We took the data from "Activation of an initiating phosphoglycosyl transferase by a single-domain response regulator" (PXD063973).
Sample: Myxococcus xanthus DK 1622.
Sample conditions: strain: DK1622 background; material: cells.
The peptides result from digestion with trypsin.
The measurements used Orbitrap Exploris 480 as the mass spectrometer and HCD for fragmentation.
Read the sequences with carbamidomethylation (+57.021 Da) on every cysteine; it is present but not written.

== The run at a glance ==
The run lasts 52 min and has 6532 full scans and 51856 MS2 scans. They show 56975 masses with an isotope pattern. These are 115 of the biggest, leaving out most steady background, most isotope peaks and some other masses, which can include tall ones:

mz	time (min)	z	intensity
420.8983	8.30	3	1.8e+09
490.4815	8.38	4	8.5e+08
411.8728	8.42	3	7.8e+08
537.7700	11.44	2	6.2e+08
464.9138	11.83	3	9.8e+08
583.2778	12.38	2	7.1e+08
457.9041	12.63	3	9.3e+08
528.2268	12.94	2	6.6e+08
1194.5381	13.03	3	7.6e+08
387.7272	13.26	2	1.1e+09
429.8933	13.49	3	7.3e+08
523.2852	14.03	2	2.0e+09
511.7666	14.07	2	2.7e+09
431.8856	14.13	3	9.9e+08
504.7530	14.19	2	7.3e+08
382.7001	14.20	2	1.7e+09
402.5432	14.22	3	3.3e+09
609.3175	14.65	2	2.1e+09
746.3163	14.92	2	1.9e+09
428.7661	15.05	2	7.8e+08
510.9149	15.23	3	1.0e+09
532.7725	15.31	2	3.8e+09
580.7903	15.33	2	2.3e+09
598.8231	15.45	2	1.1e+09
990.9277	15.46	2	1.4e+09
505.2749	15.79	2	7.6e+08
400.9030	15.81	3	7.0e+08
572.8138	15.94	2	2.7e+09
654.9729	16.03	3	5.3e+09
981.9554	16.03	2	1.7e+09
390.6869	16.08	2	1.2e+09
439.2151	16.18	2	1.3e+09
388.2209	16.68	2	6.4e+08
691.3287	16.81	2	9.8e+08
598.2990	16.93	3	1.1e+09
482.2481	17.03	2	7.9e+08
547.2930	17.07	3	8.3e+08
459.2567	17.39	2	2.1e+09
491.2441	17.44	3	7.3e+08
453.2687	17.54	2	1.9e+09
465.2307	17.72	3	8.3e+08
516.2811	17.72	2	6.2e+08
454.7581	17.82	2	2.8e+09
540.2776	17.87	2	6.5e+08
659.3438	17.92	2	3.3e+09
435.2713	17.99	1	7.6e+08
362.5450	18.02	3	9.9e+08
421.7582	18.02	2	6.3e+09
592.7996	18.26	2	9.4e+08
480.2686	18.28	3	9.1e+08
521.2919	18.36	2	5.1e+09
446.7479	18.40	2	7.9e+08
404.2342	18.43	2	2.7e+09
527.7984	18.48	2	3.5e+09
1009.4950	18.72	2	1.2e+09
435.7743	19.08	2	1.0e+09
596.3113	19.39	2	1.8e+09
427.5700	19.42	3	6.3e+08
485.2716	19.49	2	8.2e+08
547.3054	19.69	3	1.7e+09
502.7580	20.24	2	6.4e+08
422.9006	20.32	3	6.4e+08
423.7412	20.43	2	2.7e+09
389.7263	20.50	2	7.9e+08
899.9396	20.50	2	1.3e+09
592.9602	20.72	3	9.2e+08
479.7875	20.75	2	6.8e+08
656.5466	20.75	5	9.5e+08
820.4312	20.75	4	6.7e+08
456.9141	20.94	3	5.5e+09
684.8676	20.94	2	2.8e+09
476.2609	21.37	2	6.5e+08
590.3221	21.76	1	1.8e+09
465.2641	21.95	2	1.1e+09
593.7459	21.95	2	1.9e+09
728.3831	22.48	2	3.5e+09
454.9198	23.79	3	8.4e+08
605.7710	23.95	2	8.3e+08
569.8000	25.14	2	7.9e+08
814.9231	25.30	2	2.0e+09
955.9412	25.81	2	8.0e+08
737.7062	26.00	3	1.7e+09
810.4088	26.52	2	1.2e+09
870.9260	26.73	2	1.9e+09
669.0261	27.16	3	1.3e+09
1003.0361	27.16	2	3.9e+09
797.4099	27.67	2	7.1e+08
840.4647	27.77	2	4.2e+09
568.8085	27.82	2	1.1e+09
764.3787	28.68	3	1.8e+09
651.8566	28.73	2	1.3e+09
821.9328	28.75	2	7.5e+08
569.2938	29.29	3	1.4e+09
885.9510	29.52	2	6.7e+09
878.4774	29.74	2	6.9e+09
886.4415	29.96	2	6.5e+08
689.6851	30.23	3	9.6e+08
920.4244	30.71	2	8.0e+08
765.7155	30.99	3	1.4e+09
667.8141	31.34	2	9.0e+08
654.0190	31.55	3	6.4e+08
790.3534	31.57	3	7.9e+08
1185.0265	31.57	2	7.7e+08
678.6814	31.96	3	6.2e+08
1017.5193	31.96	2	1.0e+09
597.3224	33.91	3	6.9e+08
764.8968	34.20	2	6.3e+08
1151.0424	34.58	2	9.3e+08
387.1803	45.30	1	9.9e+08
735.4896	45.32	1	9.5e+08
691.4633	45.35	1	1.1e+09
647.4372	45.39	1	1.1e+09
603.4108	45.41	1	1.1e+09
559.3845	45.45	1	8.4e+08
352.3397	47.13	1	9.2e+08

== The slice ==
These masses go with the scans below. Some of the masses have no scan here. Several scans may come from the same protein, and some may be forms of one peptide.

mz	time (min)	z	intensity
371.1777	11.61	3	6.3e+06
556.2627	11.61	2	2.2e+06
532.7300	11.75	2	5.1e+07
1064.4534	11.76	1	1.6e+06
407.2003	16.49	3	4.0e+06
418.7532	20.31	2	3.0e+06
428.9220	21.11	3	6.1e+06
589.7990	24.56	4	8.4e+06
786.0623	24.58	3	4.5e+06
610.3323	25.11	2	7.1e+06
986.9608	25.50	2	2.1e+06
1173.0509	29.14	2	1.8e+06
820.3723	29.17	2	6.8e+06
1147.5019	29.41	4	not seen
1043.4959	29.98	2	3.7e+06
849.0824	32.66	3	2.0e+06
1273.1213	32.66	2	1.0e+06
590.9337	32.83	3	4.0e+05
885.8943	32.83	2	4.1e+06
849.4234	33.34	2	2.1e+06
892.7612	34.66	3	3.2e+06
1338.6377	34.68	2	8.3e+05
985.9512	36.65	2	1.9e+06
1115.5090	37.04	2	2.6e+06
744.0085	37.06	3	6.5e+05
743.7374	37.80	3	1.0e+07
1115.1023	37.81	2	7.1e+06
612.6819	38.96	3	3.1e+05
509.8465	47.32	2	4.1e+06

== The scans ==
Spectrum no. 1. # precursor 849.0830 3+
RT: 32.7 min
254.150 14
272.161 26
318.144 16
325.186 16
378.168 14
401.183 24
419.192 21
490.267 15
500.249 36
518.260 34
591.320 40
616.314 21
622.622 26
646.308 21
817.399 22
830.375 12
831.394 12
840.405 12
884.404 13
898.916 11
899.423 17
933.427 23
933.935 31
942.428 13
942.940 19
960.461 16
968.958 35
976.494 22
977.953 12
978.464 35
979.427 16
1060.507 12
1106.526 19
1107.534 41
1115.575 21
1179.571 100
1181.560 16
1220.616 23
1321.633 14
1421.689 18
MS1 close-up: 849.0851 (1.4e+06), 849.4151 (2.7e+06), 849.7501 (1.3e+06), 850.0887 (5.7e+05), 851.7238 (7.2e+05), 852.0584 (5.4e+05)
Peaks accounted for:
- 272.161: b3+ +VAT
- 616.314: b6+ +ACL
- 976.494: b9+ +MTK
- 1421.689: b14+
- 817.399: b16++ +PD
- 898.916: b17++ +Y
- 942.428: b18++ +S
- 977.953: b19++ +A
- 1106.526: y11-H2O+
- 840.405: y17-H2O++
- 1179.571: y23-NH3++
- 254.150: b3-H2O+
- 325.186: b4-H2O+
- 830.375: b8-H2O+
- 933.427: b18-H2O++
- 933.935: b18-NH3++
- 968.958: b19-H2O++
- 899.423: b17++ M+1
Matches:
* VATACLMTKPGGFSPDYSALSTASL, 90%

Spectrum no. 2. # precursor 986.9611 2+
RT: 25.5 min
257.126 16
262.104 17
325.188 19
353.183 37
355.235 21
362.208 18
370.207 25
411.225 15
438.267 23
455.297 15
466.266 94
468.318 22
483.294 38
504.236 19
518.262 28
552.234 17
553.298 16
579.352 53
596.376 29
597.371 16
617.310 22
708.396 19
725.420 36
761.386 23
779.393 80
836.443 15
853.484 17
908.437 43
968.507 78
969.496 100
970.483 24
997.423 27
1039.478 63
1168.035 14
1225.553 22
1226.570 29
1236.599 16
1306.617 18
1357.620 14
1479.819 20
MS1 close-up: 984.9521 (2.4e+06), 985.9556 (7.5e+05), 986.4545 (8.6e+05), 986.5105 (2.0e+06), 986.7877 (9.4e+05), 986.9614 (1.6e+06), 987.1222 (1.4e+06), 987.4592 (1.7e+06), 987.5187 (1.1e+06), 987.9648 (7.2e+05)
Peaks accounted for:
- 552.234: y5+
- 997.423: y10+
- 1226.570: y12+ +TK
- 1357.620: y13+ +M
- 325.188: b4-H2O+
Matches:
* VATACLMTKPGGFSPDYSA, 60%

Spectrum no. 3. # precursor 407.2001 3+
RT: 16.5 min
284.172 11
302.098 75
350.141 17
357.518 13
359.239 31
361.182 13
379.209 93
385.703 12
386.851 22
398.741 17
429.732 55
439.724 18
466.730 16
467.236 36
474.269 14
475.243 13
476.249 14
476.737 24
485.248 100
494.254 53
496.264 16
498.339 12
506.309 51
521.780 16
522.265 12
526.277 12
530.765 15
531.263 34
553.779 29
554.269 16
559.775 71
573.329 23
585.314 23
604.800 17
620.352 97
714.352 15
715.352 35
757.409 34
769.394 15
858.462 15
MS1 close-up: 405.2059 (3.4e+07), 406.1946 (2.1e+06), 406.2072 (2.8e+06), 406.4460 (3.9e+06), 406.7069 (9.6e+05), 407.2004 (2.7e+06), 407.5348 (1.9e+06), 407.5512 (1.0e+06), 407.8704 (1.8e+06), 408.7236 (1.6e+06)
Peaks accounted for:
- 359.239: y3+ +LAR
- 506.309: y4+ +F
- 620.352: y5+ +N
- 757.409: y6+ +H
- 379.209: y6++
- 858.462: y7+ +T
- 429.732: y7++
- 494.254: y8++ +E
- 559.775: y9++ +M
- 485.248: y8-H2O++
Matches:
* TMETHNFLAR, 99%

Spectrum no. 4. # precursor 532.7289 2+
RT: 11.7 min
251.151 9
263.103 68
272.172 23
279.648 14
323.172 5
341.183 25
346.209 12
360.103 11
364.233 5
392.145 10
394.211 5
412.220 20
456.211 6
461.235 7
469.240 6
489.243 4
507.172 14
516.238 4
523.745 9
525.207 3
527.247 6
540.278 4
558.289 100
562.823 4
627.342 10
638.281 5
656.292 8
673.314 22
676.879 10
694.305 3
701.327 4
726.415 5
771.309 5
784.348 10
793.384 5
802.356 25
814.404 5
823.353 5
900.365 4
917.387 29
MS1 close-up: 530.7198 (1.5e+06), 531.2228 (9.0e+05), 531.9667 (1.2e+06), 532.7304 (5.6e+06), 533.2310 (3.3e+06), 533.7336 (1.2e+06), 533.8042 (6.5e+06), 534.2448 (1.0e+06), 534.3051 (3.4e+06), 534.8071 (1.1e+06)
Peaks accounted for:
- 346.209: y4+
- 461.235: y5+ +D
- 558.289: y6+ +P
- 279.648: y6++
- 673.314: y7+ +D
- 802.356: y8+ +E
- 917.387: y9+ +D
- 263.103: b2+ +FD
- 392.145: b3+ +E
- 507.172: b4+ +D
- 540.278: y6-H2O+
- 656.292: y7-NH3+
- 784.348: y8-H2O+
- 900.365: b8-H2O+
- 341.183: internal PDK
- 360.103: internal DED
- 412.220: internal PDKA
- 456.211: internal DPDK
- 469.240: internal PDKAG
Matches:
* FDEDPDKAGA, 99%

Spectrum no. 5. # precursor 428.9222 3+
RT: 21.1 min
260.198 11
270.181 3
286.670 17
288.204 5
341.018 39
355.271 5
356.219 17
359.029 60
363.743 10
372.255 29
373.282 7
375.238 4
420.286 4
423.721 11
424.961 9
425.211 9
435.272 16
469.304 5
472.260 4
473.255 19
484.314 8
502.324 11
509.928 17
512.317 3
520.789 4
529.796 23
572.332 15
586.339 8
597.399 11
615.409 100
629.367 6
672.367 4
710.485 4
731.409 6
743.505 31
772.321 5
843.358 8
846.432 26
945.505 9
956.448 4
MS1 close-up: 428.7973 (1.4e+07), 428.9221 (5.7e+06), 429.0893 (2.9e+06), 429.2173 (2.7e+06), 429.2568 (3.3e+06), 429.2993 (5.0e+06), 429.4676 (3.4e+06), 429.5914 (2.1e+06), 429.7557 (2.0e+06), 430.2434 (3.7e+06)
Peaks accounted for:
- 731.409: y6+
- 846.432: y7+ +D
- 423.721: y7++
- 945.505: y8+ +V
- 473.255: y8++
- 529.796: y9++ +L
- 586.339: y10++ +L
- 520.789: y9-H2O++
Matches:
* ILLVDDEKIAR, 99%

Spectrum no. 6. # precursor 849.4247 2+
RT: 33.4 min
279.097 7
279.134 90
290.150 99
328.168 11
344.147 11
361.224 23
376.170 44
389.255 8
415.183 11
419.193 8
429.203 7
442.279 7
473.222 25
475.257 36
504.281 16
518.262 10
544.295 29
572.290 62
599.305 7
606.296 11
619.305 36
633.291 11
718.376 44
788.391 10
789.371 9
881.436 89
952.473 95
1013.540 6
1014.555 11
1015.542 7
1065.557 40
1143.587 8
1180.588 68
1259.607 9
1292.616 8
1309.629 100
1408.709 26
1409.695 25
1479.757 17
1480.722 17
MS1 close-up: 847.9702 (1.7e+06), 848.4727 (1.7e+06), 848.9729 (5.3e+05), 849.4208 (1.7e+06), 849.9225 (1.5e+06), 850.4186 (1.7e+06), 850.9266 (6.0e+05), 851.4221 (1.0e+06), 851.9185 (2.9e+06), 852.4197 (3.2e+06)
Peaks accounted for:
- 389.255: y3+ +LTR
- 504.281: y4+ +D
- 619.305: y5+ +D
- 718.376: y6+ +V
- 881.436: y7+ +Y
- 952.473: y8+ +A
- 1065.557: y9+ +L
- 1180.588: y10+ +D
- 1309.629: y11+ +E
- 1408.709: y12+ +V
- 1479.757: y13+ +A
- 290.150: b3+ +FAA
- 518.262: b5+ +VE
- 633.291: b6+ +D
- 1292.616: y11-NH3+
- 344.147: internal VED
- 415.183: internal AVED
Matches:
* FAAVEDLAYVDDLTR, 99%

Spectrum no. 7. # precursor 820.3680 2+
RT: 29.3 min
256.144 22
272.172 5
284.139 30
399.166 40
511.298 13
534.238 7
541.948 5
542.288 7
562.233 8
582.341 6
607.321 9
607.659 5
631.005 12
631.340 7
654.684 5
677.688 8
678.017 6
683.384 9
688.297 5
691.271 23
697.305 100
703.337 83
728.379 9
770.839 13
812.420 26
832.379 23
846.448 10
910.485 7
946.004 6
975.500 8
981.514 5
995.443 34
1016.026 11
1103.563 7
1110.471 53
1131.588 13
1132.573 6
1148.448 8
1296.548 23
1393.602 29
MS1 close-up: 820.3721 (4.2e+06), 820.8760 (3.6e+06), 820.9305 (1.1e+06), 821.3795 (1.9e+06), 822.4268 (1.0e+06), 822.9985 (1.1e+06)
Peaks accounted for:
- 703.337: y7+
- 832.379: y8+ +E
- 995.443: y9+ +Y
- 1110.471: y10+ +D
- 1296.548: y11+ +W
- 1393.602: y12+ +P
- 697.305: y12++
- 770.839: y13++ +F
- 688.297: y12-H2O++
- 256.144: internal PW-CO
- 284.139: internal PW
- 399.166: internal PWD
- 562.233: internal PWDY
- 691.271: internal PWDYE
Matches:
* VFPWDYEPSTGDAR, 90%

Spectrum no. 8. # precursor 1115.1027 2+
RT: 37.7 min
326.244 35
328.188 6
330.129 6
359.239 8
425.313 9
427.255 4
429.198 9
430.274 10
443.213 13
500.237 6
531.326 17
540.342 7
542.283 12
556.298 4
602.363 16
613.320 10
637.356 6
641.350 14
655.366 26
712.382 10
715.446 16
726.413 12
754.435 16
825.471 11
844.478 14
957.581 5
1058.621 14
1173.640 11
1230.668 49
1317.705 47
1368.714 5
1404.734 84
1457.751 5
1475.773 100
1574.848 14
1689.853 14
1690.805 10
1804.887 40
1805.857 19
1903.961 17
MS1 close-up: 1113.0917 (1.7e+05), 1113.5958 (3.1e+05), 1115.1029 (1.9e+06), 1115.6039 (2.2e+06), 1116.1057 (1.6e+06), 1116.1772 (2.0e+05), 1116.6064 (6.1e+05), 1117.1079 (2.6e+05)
Peaks accounted for:
- 359.239: y3+ +LAR
- 430.274: y4+ +A
- 531.326: y5+ +T
- 602.363: y6+ +A
- 715.446: y7+ +L
- 957.581: y9+ +LE
- 1058.621: y10+ +T
- 1173.640: y11+ +D
- 1230.668: y12+ +G
- 1317.705: y13+ +S
- 1404.734: y14+ +S
- 1475.773: y15+ +A
- 1574.848: y16+ +V
- 1689.853: y17+ +D
- 1804.887: y18+ +D
- 1903.961: y19+ +V
- 326.244: b3+ +VLI
- 425.313: b4+ +V
- 540.342: b5+ +D
- 655.366: b6+ +D
- 754.435: b7+ +V
- 825.471: b8+ +A
- 1457.751: y15-H2O+
- 637.356: b6-H2O+
- 328.188: internal IVD
- 330.129: internal VDD
- 427.255: internal LELA
- 429.198: internal VDDV
- 443.213: internal IVDD
Matches:
* VLIVDDVASSGDTLELATALAR, 99%

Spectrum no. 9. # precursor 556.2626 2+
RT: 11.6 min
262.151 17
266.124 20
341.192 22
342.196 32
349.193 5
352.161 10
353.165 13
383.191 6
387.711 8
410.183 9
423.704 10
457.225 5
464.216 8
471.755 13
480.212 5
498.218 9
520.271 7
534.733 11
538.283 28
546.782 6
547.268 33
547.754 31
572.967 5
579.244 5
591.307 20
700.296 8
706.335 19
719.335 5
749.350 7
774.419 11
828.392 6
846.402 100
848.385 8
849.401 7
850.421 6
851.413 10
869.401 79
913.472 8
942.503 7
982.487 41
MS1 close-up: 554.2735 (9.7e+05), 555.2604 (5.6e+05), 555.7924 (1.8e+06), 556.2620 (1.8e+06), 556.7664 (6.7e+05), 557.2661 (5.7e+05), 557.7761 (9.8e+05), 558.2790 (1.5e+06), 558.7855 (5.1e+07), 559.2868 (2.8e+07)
Peaks accounted for:
- 349.193: y3+ +AMK
- 464.216: y4+ +D
- 579.244: y5+ +D
- 749.350: y7+ +GI
- 846.402: y8+ +P
- 423.704: y8++
- 266.124: b2+ +QH
- 828.392: y8-H2O+
- 547.754: p-NH3++
- 383.191: internal PGID
- 498.218: internal PGIDD
Matches:
* QHPGIDDAMK, 99%
Probable co-eluting peptide: KLYDTVESR/2 at m/z 555.79, with y2+ 262.151, y5+ 591.307, y6+ 706.335, y7+ 869.401, y8+ 982.487

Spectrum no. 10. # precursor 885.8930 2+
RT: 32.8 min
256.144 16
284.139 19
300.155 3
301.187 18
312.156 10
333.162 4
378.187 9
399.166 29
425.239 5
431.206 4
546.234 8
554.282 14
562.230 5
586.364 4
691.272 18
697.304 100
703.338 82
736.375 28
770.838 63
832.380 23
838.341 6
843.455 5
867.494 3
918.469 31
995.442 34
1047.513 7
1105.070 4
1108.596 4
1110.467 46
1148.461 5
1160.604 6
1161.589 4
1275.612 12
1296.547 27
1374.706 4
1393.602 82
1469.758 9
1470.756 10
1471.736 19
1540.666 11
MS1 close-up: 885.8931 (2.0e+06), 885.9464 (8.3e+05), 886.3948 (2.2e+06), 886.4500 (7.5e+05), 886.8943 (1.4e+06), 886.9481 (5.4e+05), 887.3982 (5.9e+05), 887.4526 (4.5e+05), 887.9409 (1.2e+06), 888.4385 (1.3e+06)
Relative to scan 7, the neutral mass is about 131.05 Da heavier. Shared peaks include scan 7's y7+, y8+, y9+, y10+, y11+, y12+, y12++ and y13++.
Peaks accounted for:
- 703.338: y7+
- 832.380: y8+ +E
- 995.442: y9+ +Y
- 1110.467: y10+ +D
- 1296.547: y11+ +W
- 1393.602: y12+ +P
- 697.304: y12++
- 1540.666: y13+ +F
- 770.838: y13++
- 378.187: b3+ +MVF
- 256.144: internal PW-CO
- 284.139: internal PW
- 399.166: internal PWD
- 431.206: internal FPW
- 546.234: internal FPWD
- 562.230: internal PWDY
- 691.272: internal PWDYE
Matches:
* MVFPWDYEPSTGDAR, 99%

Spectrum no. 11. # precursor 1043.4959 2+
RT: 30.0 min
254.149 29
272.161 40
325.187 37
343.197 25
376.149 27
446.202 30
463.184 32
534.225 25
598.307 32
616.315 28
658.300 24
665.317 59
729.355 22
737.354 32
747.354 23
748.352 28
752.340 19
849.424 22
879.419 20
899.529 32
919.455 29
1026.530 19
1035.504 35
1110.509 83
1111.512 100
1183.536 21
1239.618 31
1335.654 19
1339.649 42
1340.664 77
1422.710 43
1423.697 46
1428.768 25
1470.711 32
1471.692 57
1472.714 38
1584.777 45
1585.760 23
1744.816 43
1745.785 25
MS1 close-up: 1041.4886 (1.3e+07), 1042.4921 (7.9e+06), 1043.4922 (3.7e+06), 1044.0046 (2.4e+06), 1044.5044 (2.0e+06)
Peaks accounted for:
- 665.317: y6+
- 752.340: y7+ +S
- 1110.509: y11+
- 1339.649: y13+ +TK
- 1470.711: y14+ +M
- 272.161: b3+ +VAT
- 343.197: b4+ +A
- 616.315: b6+ +CL
- 747.354: b7+ +M
- 254.149: b3-H2O+
- 325.187: b4-H2O+
- 598.307: b6-H2O+
- 729.355: b7-H2O+
- 376.149: internal PDY
- 446.202: internal PGGFS
- 463.184: internal SPDY
- 1111.512: y11+ M+1
Matches:
* VATACLMTKPGGFSPDYSAL, 90%

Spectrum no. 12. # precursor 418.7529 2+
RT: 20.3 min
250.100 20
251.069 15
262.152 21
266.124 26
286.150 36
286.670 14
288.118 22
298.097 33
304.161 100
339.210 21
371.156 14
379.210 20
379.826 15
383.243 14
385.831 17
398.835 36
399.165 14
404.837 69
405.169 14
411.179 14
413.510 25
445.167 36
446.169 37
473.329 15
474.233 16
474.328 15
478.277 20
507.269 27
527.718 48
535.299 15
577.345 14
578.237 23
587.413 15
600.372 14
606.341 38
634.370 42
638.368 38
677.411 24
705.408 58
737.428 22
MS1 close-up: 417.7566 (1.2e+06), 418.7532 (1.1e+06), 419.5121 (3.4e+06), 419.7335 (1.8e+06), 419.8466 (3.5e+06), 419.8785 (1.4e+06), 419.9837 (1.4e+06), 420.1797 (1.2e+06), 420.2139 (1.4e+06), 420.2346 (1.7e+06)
Peaks accounted for: none made
Matches: no confident match

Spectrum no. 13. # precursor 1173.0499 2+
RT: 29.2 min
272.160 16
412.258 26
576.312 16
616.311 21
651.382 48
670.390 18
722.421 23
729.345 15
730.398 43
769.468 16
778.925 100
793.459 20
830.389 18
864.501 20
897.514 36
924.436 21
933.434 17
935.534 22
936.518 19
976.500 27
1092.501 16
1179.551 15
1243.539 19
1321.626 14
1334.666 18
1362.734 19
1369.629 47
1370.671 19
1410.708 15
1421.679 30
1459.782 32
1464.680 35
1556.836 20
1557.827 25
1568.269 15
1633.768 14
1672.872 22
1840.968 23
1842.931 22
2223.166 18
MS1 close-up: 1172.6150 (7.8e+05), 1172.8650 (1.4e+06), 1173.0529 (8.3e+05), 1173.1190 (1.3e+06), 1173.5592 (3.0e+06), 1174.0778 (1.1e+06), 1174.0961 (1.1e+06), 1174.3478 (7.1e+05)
Compared with scan 1, the neutral mass is about 200.14 Da lighter. The peaks in common include scan 1's b3+, b6+, b9+ and b14+.
Peaks accounted for:
- 924.436: y9+
- 1369.629: y14+
- 272.160: b3+ +VAT
- 616.311: b6+ +ACL
- 976.500: b9+ +MTK
- 1334.666: b13+
- 1421.679: b14+ +S
- 1633.768: b16+ +PD
- 729.345: b7-H2O+
- 830.389: b8-H2O+
- 933.434: b18-H2O++
Matches:
* VATACLMTKPGGFSPDYSALSTA, 85%

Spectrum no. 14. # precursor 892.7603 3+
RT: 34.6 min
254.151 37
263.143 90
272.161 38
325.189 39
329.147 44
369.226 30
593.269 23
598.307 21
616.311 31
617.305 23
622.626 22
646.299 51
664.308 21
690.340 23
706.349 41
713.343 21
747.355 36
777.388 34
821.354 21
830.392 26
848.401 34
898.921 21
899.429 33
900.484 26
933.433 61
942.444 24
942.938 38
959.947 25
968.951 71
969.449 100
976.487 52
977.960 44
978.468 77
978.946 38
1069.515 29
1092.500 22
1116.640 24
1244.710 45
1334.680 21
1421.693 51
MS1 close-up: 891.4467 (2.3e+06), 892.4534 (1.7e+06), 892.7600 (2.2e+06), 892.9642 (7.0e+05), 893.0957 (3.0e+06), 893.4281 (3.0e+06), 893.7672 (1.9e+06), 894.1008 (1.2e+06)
Against scan 1, this peptide measures about 131.03 Da heavier. The peaks in common include scan 1's b3+, b6+, b9+, b14+, b17++, b18++ and b19++.
Peaks accounted for:
- 263.143: y2+ +LM
- 272.161: b3+ +VAT
- 616.311: b6+ +ACL
- 747.355: b7+ +M
- 848.401: b8+ +T
- 976.487: b9+ +K
- 1334.680: b13+
- 1421.693: b14+ +S
- 898.921: b17++ +PDY
- 942.444: b18++ +S
- 977.960: b19++ +A
- 254.151: b3-H2O+
- 325.189: b4-H2O+
- 598.307: b6-H2O+
- 830.392: b8-H2O+
- 933.433: b18-H2O++
- 968.951: b19-H2O++
- 969.449: b19-NH3++
- 1069.515: b21-NH3++
- 899.429: b17++ M+1
- 942.938: b18++ M+1
- 978.468: b19++ M+1
Matches:
* VATACLMTKPGGFSPDYSALSTASLM, 90%

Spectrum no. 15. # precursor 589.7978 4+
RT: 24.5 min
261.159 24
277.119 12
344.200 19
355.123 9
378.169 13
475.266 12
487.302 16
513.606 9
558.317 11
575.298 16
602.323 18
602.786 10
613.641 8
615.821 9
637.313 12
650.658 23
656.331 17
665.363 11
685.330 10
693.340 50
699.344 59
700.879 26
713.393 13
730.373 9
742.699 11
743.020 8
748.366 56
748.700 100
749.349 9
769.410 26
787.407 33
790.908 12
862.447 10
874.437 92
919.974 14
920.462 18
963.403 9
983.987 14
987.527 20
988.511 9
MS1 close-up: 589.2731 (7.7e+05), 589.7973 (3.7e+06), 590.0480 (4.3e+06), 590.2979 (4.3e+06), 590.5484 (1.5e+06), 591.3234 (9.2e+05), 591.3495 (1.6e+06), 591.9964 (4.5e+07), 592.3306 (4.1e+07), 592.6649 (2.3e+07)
Peaks accounted for:
- 487.302: y4+
- 602.323: y5+ +D
- 730.373: y6+ +Q
- 787.407: y7+ +G
- 874.437: y8+ +S
- 987.527: y9+ +I
- 558.317: y10++ +K
- 615.821: y11++ +D
- 665.363: y12++ +V
- 700.879: y13++ +A
- 769.410: y14++ +H
- 862.447: y15++ +W
- 575.298: y15+++
- 919.974: y16++ +D
- 613.641: y16+++
- 983.987: y17++ +Q
- 656.331: y17+++
- 699.344: y18+++ +E
- 748.366: y19+++ +F
- 261.159: b2+ +LF
- 685.330: b11++
- 277.119: internal FE
- 748.700: y19+++ M+1
Matches:
* LFEQDWHAVDKISGQDQALR, 99%

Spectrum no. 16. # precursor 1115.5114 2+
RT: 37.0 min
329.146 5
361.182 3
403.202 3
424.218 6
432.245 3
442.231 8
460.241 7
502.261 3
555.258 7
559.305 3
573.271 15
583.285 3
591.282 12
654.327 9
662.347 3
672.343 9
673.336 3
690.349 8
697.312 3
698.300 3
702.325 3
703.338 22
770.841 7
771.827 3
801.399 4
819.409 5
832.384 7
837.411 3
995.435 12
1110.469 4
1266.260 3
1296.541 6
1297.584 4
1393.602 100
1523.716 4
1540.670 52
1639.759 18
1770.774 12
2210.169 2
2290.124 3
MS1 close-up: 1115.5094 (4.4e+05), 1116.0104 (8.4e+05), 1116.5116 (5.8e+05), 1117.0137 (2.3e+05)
Compared with scan 10, the neutral mass is about 459.24 Da heavier. The peaks in common include scan 10's y8+, y9+, y10+, y11+, y12+, y12++, y13+ and y13++. Shifted by that mass: that scan's b3+ to 837.411 (b8+ here).
Peaks accounted for:
- 361.182: y3+ +DAR
- 703.338: y7+
- 832.384: y8+ +E
- 995.435: y9+ +Y
- 1110.469: y10+ +D
- 1296.541: y11+ +W
- 1393.602: y12+ +P
- 697.312: y12++
- 1540.670: y13+ +F
- 770.841: y13++
- 1639.759: y14+ +V
- 1770.774: y15+ +M
- 460.241: b5+
- 591.282: b6+ +M
- 690.349: b7+ +V
- 837.411: b8+ +F
- 329.146: b4-H2O+
- 442.231: b5-H2O+
- 573.271: b6-H2O+
- 672.343: b7-H2O+
- 819.409: b8-H2O+
- 432.245: a5+
- 403.202: internal ASLM
Matches:
* STASLMVFPWDYEPSTGDAR, 99%

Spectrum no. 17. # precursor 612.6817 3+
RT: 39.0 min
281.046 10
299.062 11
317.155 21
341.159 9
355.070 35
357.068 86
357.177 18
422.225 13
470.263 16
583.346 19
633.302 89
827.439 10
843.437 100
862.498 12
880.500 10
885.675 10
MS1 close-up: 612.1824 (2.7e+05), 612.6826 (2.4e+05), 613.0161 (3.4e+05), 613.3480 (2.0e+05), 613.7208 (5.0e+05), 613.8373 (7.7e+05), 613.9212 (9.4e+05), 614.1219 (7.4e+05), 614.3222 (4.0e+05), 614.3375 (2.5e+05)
Peaks accounted for: none made
Matches: no confident match

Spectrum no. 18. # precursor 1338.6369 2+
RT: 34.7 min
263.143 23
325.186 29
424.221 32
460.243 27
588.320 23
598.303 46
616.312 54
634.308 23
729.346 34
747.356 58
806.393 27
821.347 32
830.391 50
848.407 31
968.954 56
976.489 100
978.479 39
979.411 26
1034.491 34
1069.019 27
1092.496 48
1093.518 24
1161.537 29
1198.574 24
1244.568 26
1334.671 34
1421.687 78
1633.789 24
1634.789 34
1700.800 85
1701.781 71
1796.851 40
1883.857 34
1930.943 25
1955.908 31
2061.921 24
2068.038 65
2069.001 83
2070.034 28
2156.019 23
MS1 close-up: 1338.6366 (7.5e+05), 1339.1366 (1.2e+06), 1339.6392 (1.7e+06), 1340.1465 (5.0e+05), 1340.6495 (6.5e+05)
Same neutral mass as scan 14, at another charge and at about the same time. Shared peaks include that scan's b6+, b7+, b8+, b9+, b13+, b14+ and y2+.
Peaks accounted for:
- 263.143: y2+ +LM
- 1700.800: y17+
- 616.312: b6+
- 747.356: b7+ +M
- 848.407: b8+ +T
- 976.489: b9+ +K
- 1334.671: b13+
- 1421.687: b14+ +S
- 1633.789: b16+ +PD
- 1796.851: b17+ +Y
- 1883.857: b18+ +S
- 1034.491: b20++ +AL
- 2156.019: y21-H2O+
- 1244.568: y24-H2O++
- 325.186: b4-H2O+
- 598.303: b6-H2O+
- 729.346: b7-H2O+
- 830.391: b8-H2O+
- 968.954: b19-H2O++
- 1069.019: b21-H2O++
- 1198.574: b24-H2O++
- 588.320: a6+
- 1634.789: b16+ M+1
Matches:
* VATACLMTKPGGFSPDYSALSTASLM, 90%

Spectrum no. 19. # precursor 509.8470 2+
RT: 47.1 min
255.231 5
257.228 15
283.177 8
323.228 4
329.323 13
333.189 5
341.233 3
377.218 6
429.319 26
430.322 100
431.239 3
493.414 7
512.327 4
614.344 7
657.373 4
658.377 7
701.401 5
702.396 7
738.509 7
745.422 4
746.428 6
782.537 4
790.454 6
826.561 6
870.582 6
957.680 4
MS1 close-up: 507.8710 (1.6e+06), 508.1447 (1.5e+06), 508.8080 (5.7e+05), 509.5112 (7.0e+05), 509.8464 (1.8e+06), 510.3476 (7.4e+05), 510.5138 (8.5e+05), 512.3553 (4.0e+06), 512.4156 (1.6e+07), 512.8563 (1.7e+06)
Peaks accounted for: none made
Matches: no peptide assigned

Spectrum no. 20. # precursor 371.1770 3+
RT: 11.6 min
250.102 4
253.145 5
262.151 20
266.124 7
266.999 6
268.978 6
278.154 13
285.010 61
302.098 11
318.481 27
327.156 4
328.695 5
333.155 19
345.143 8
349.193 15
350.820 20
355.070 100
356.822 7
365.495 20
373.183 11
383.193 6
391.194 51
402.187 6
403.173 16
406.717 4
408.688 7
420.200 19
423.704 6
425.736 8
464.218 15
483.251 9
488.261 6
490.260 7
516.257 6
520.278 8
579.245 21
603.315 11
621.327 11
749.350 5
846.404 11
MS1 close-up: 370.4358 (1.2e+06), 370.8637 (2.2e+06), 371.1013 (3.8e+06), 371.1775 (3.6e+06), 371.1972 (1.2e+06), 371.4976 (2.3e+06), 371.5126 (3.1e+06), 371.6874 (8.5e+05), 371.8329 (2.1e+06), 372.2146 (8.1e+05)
The same neutral mass as scan 9, at another charge and at about the same time. Shared peaks include scan 9's b2+, y3+, y4+, y5+, y7+, y8+ and y8++.
Peaks accounted for:
- 278.154: y2+ +MK
- 349.193: y3+ +A
- 464.218: y4+ +D
- 579.245: y5+ +D
- 749.350: y7+ +GI
- 846.404: y8+ +P
- 423.704: y8++
- 266.124: b2+ +QH
- 420.200: b4+ +PG
- 402.187: b4-H2O+
- 403.173: b4-NH3+
- 516.257: b5-NH3+
- 408.688: b8-H2O++
- 302.098: internal DDA
- 383.193: internal PGID
Matches:
* QHPGIDDAMK, 99%
Probable co-eluting peptide: KLYDTVESR/3 at m/z 370.86, with y2+ 262.151, y3+ 391.194, y4+ 490.260, b4+ 520.278, b5+ 621.327

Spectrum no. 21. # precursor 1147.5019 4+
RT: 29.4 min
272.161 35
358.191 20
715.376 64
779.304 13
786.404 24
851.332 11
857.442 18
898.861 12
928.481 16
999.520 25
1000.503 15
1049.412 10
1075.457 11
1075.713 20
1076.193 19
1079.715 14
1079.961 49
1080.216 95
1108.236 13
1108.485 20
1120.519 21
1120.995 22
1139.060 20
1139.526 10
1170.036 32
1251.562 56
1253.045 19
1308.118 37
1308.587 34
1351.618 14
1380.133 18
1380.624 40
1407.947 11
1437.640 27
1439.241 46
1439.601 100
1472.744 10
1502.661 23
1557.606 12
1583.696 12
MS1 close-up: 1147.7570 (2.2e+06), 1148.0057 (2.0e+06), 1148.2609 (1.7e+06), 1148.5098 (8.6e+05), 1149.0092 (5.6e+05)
Peaks accounted for: none made
Matches: unknown

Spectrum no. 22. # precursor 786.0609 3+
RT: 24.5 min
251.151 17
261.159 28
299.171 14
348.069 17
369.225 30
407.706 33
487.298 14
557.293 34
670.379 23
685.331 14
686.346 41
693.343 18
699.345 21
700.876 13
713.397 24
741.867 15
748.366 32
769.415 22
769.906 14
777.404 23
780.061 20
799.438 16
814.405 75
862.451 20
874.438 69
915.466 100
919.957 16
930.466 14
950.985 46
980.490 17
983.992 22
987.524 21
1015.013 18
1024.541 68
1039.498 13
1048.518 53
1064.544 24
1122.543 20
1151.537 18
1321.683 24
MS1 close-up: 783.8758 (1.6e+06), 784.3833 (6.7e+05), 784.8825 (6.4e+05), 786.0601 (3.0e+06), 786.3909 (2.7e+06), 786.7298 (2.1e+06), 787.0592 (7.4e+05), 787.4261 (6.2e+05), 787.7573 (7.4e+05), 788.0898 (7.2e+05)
The same neutral mass as scan 15, at another charge and at about the same time. Recurring here: that scan's y9+, y13++, y14++, y15++, y16++, y17++, y18+++ and y19+++.
Peaks accounted for:
- 487.298: y4+
- 874.438: y8+
- 987.524: y9+ +I
- 700.876: y13++
- 769.415: y14++ +H
- 862.451: y15++ +W
- 919.957: y16++ +D
- 983.992: y17++ +Q
- 1048.518: y18++ +E
- 699.345: y18+++
- 748.366: y19+++ +F
- 261.159: b2+ +LF
- 685.331: b11++
- 741.867: b12++ +I
- 1039.498: y18-H2O++
- 780.061: p-H2O+++
Matches:
* LFEQDWHAVDKISGQDQALR, 90%

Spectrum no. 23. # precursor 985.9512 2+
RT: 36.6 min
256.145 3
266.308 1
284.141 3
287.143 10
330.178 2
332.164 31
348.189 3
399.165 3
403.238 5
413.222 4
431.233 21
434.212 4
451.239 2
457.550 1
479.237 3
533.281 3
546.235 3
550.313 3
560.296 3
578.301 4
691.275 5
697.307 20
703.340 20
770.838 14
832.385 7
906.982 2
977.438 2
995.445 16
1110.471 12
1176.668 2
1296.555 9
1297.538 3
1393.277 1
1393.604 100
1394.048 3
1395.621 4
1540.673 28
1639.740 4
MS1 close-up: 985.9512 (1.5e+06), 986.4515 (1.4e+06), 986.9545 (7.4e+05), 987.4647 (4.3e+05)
Relative to scan 10, this peptide measures about 200.12 Da heavier. Shared peaks include scan 10's y8+, y9+, y10+, y11+, y12+, y12++, y13+ and y13++. Shifted by that mass: that scan's b3+ to 578.301 (b5+ here).
Peaks accounted for:
- 703.340: y7+
- 832.385: y8+ +E
- 995.445: y9+ +Y
- 1110.471: y10+ +D
- 1296.555: y11+ +W
- 1393.604: y12+ +P
- 697.307: y12++
- 1540.673: y13+ +F
- 770.838: y13++
- 1639.740: y14+ +V
- 332.164: b3+ +SLM
- 431.233: b4+ +V
- 578.301: b5+ +F
- 413.222: b4-H2O+
- 560.296: b5-H2O+
- 403.238: a4+
- 977.438: p-NH3++
- 256.145: internal PW-CO
- 284.141: internal PW
- 399.165: internal PWD
- 546.235: internal FPWD
- 691.275: internal PWDYE
Matches:
* SLMVFPWDYEPSTGDAR, 99%

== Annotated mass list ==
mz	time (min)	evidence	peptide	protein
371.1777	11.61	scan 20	QHPGIDDAMK	Uncharacterized protein (Q1CZF4)
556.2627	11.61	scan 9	QHPGIDDAMK	Uncharacterized protein (Q1CZF4)
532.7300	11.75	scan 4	FDEDPDKAGA	Phosphoribosyl transferase domain protein (Q1DDD8)
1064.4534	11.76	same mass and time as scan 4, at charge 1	FDEDPDKAGA	Phosphoribosyl transferase domain protein (Q1DDD8)
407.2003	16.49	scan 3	TMETHNFLAR	diguanylate cyclase (Q1D3Y9)
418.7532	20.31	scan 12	not assigned	-
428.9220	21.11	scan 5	ILLVDDEKIAR	diguanylate cyclase (Q1D3Y9)
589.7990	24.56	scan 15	LFEQDWHAVDKISGQDQALR	Uncharacterized protein (Q1CZF4)
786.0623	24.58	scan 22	LFEQDWHAVDKISGQDQALR	Uncharacterized protein (Q1CZF4)
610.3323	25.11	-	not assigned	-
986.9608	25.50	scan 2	VATACLMTKPGGFSPDYSA (uncertain)	Phosphoribosyl transferase domain protein (Q1DDD8), if the peptide is right
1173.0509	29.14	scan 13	VATACLMTKPGGFSPDYSALSTA	Phosphoribosyl transferase domain protein (Q1DDD8)
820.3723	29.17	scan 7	VFPWDYEPSTGDAR	Phosphoribosyl transferase domain protein (Q1DDD8)
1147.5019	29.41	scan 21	not assigned	-
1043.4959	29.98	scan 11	VATACLMTKPGGFSPDYSAL	Phosphoribosyl transferase domain protein (Q1DDD8)
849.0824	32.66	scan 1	VATACLMTKPGGFSPDYSALSTASL	Phosphoribosyl transferase domain protein (Q1DDD8)
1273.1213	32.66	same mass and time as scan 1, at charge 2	VATACLMTKPGGFSPDYSALSTASL	Phosphoribosyl transferase domain protein (Q1DDD8)
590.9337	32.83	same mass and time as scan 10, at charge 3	MVFPWDYEPSTGDAR	Phosphoribosyl transferase domain protein (Q1DDD8)
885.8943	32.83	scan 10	MVFPWDYEPSTGDAR	Phosphoribosyl transferase domain protein (Q1DDD8)
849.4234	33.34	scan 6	FAAVEDLAYVDDLTR	diguanylate cyclase (Q1D3Y9)
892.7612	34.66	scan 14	VATACLMTKPGGFSPDYSALSTASLM	Phosphoribosyl transferase domain protein (Q1DDD8)
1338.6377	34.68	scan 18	VATACLMTKPGGFSPDYSALSTASLM	Phosphoribosyl transferase domain protein (Q1DDD8)
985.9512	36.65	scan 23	SLMVFPWDYEPSTGDAR	Phosphoribosyl transferase domain protein (Q1DDD8)
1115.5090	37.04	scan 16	STASLMVFPWDYEPSTGDAR	Phosphoribosyl transferase domain protein (Q1DDD8)
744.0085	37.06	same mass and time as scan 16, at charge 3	STASLMVFPWDYEPSTGDAR	Phosphoribosyl transferase domain protein (Q1DDD8)
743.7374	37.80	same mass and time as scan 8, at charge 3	VLIVDDVASSGDTLELATALAR	Phosphoribosyl transferase domain protein (Q1DDD8)
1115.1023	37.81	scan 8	VLIVDDVASSGDTLELATALAR	Phosphoribosyl transferase domain protein (Q1DDD8)
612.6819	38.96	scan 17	not assigned	-
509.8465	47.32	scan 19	not assigned	-

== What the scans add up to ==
- Scans 1, 4, 7, 8, 10, 11, 13, 14, 16, 18 and 23: 10 peptides of Phosphoribosyl transferase domain protein (MXAN_1075, Q1DDD8). These scans cover residues 170-191 and 198-247 of its 247 residues. Scan 2 may belong here too.
- Scans 3, 5 and 6: 3 peptides of diguanylate cyclase (MXAN_4463, Q1D3Y9). These scans cover residues 4-14, 270-284 and 382-391 of its 457 residues.
- Scans 9, 15, 20 and 22: 2 peptides of Uncharacterized protein (MXAN_6084, Q1CZF4). These scans cover residues 84-103 and 114-123 of its 155 residues.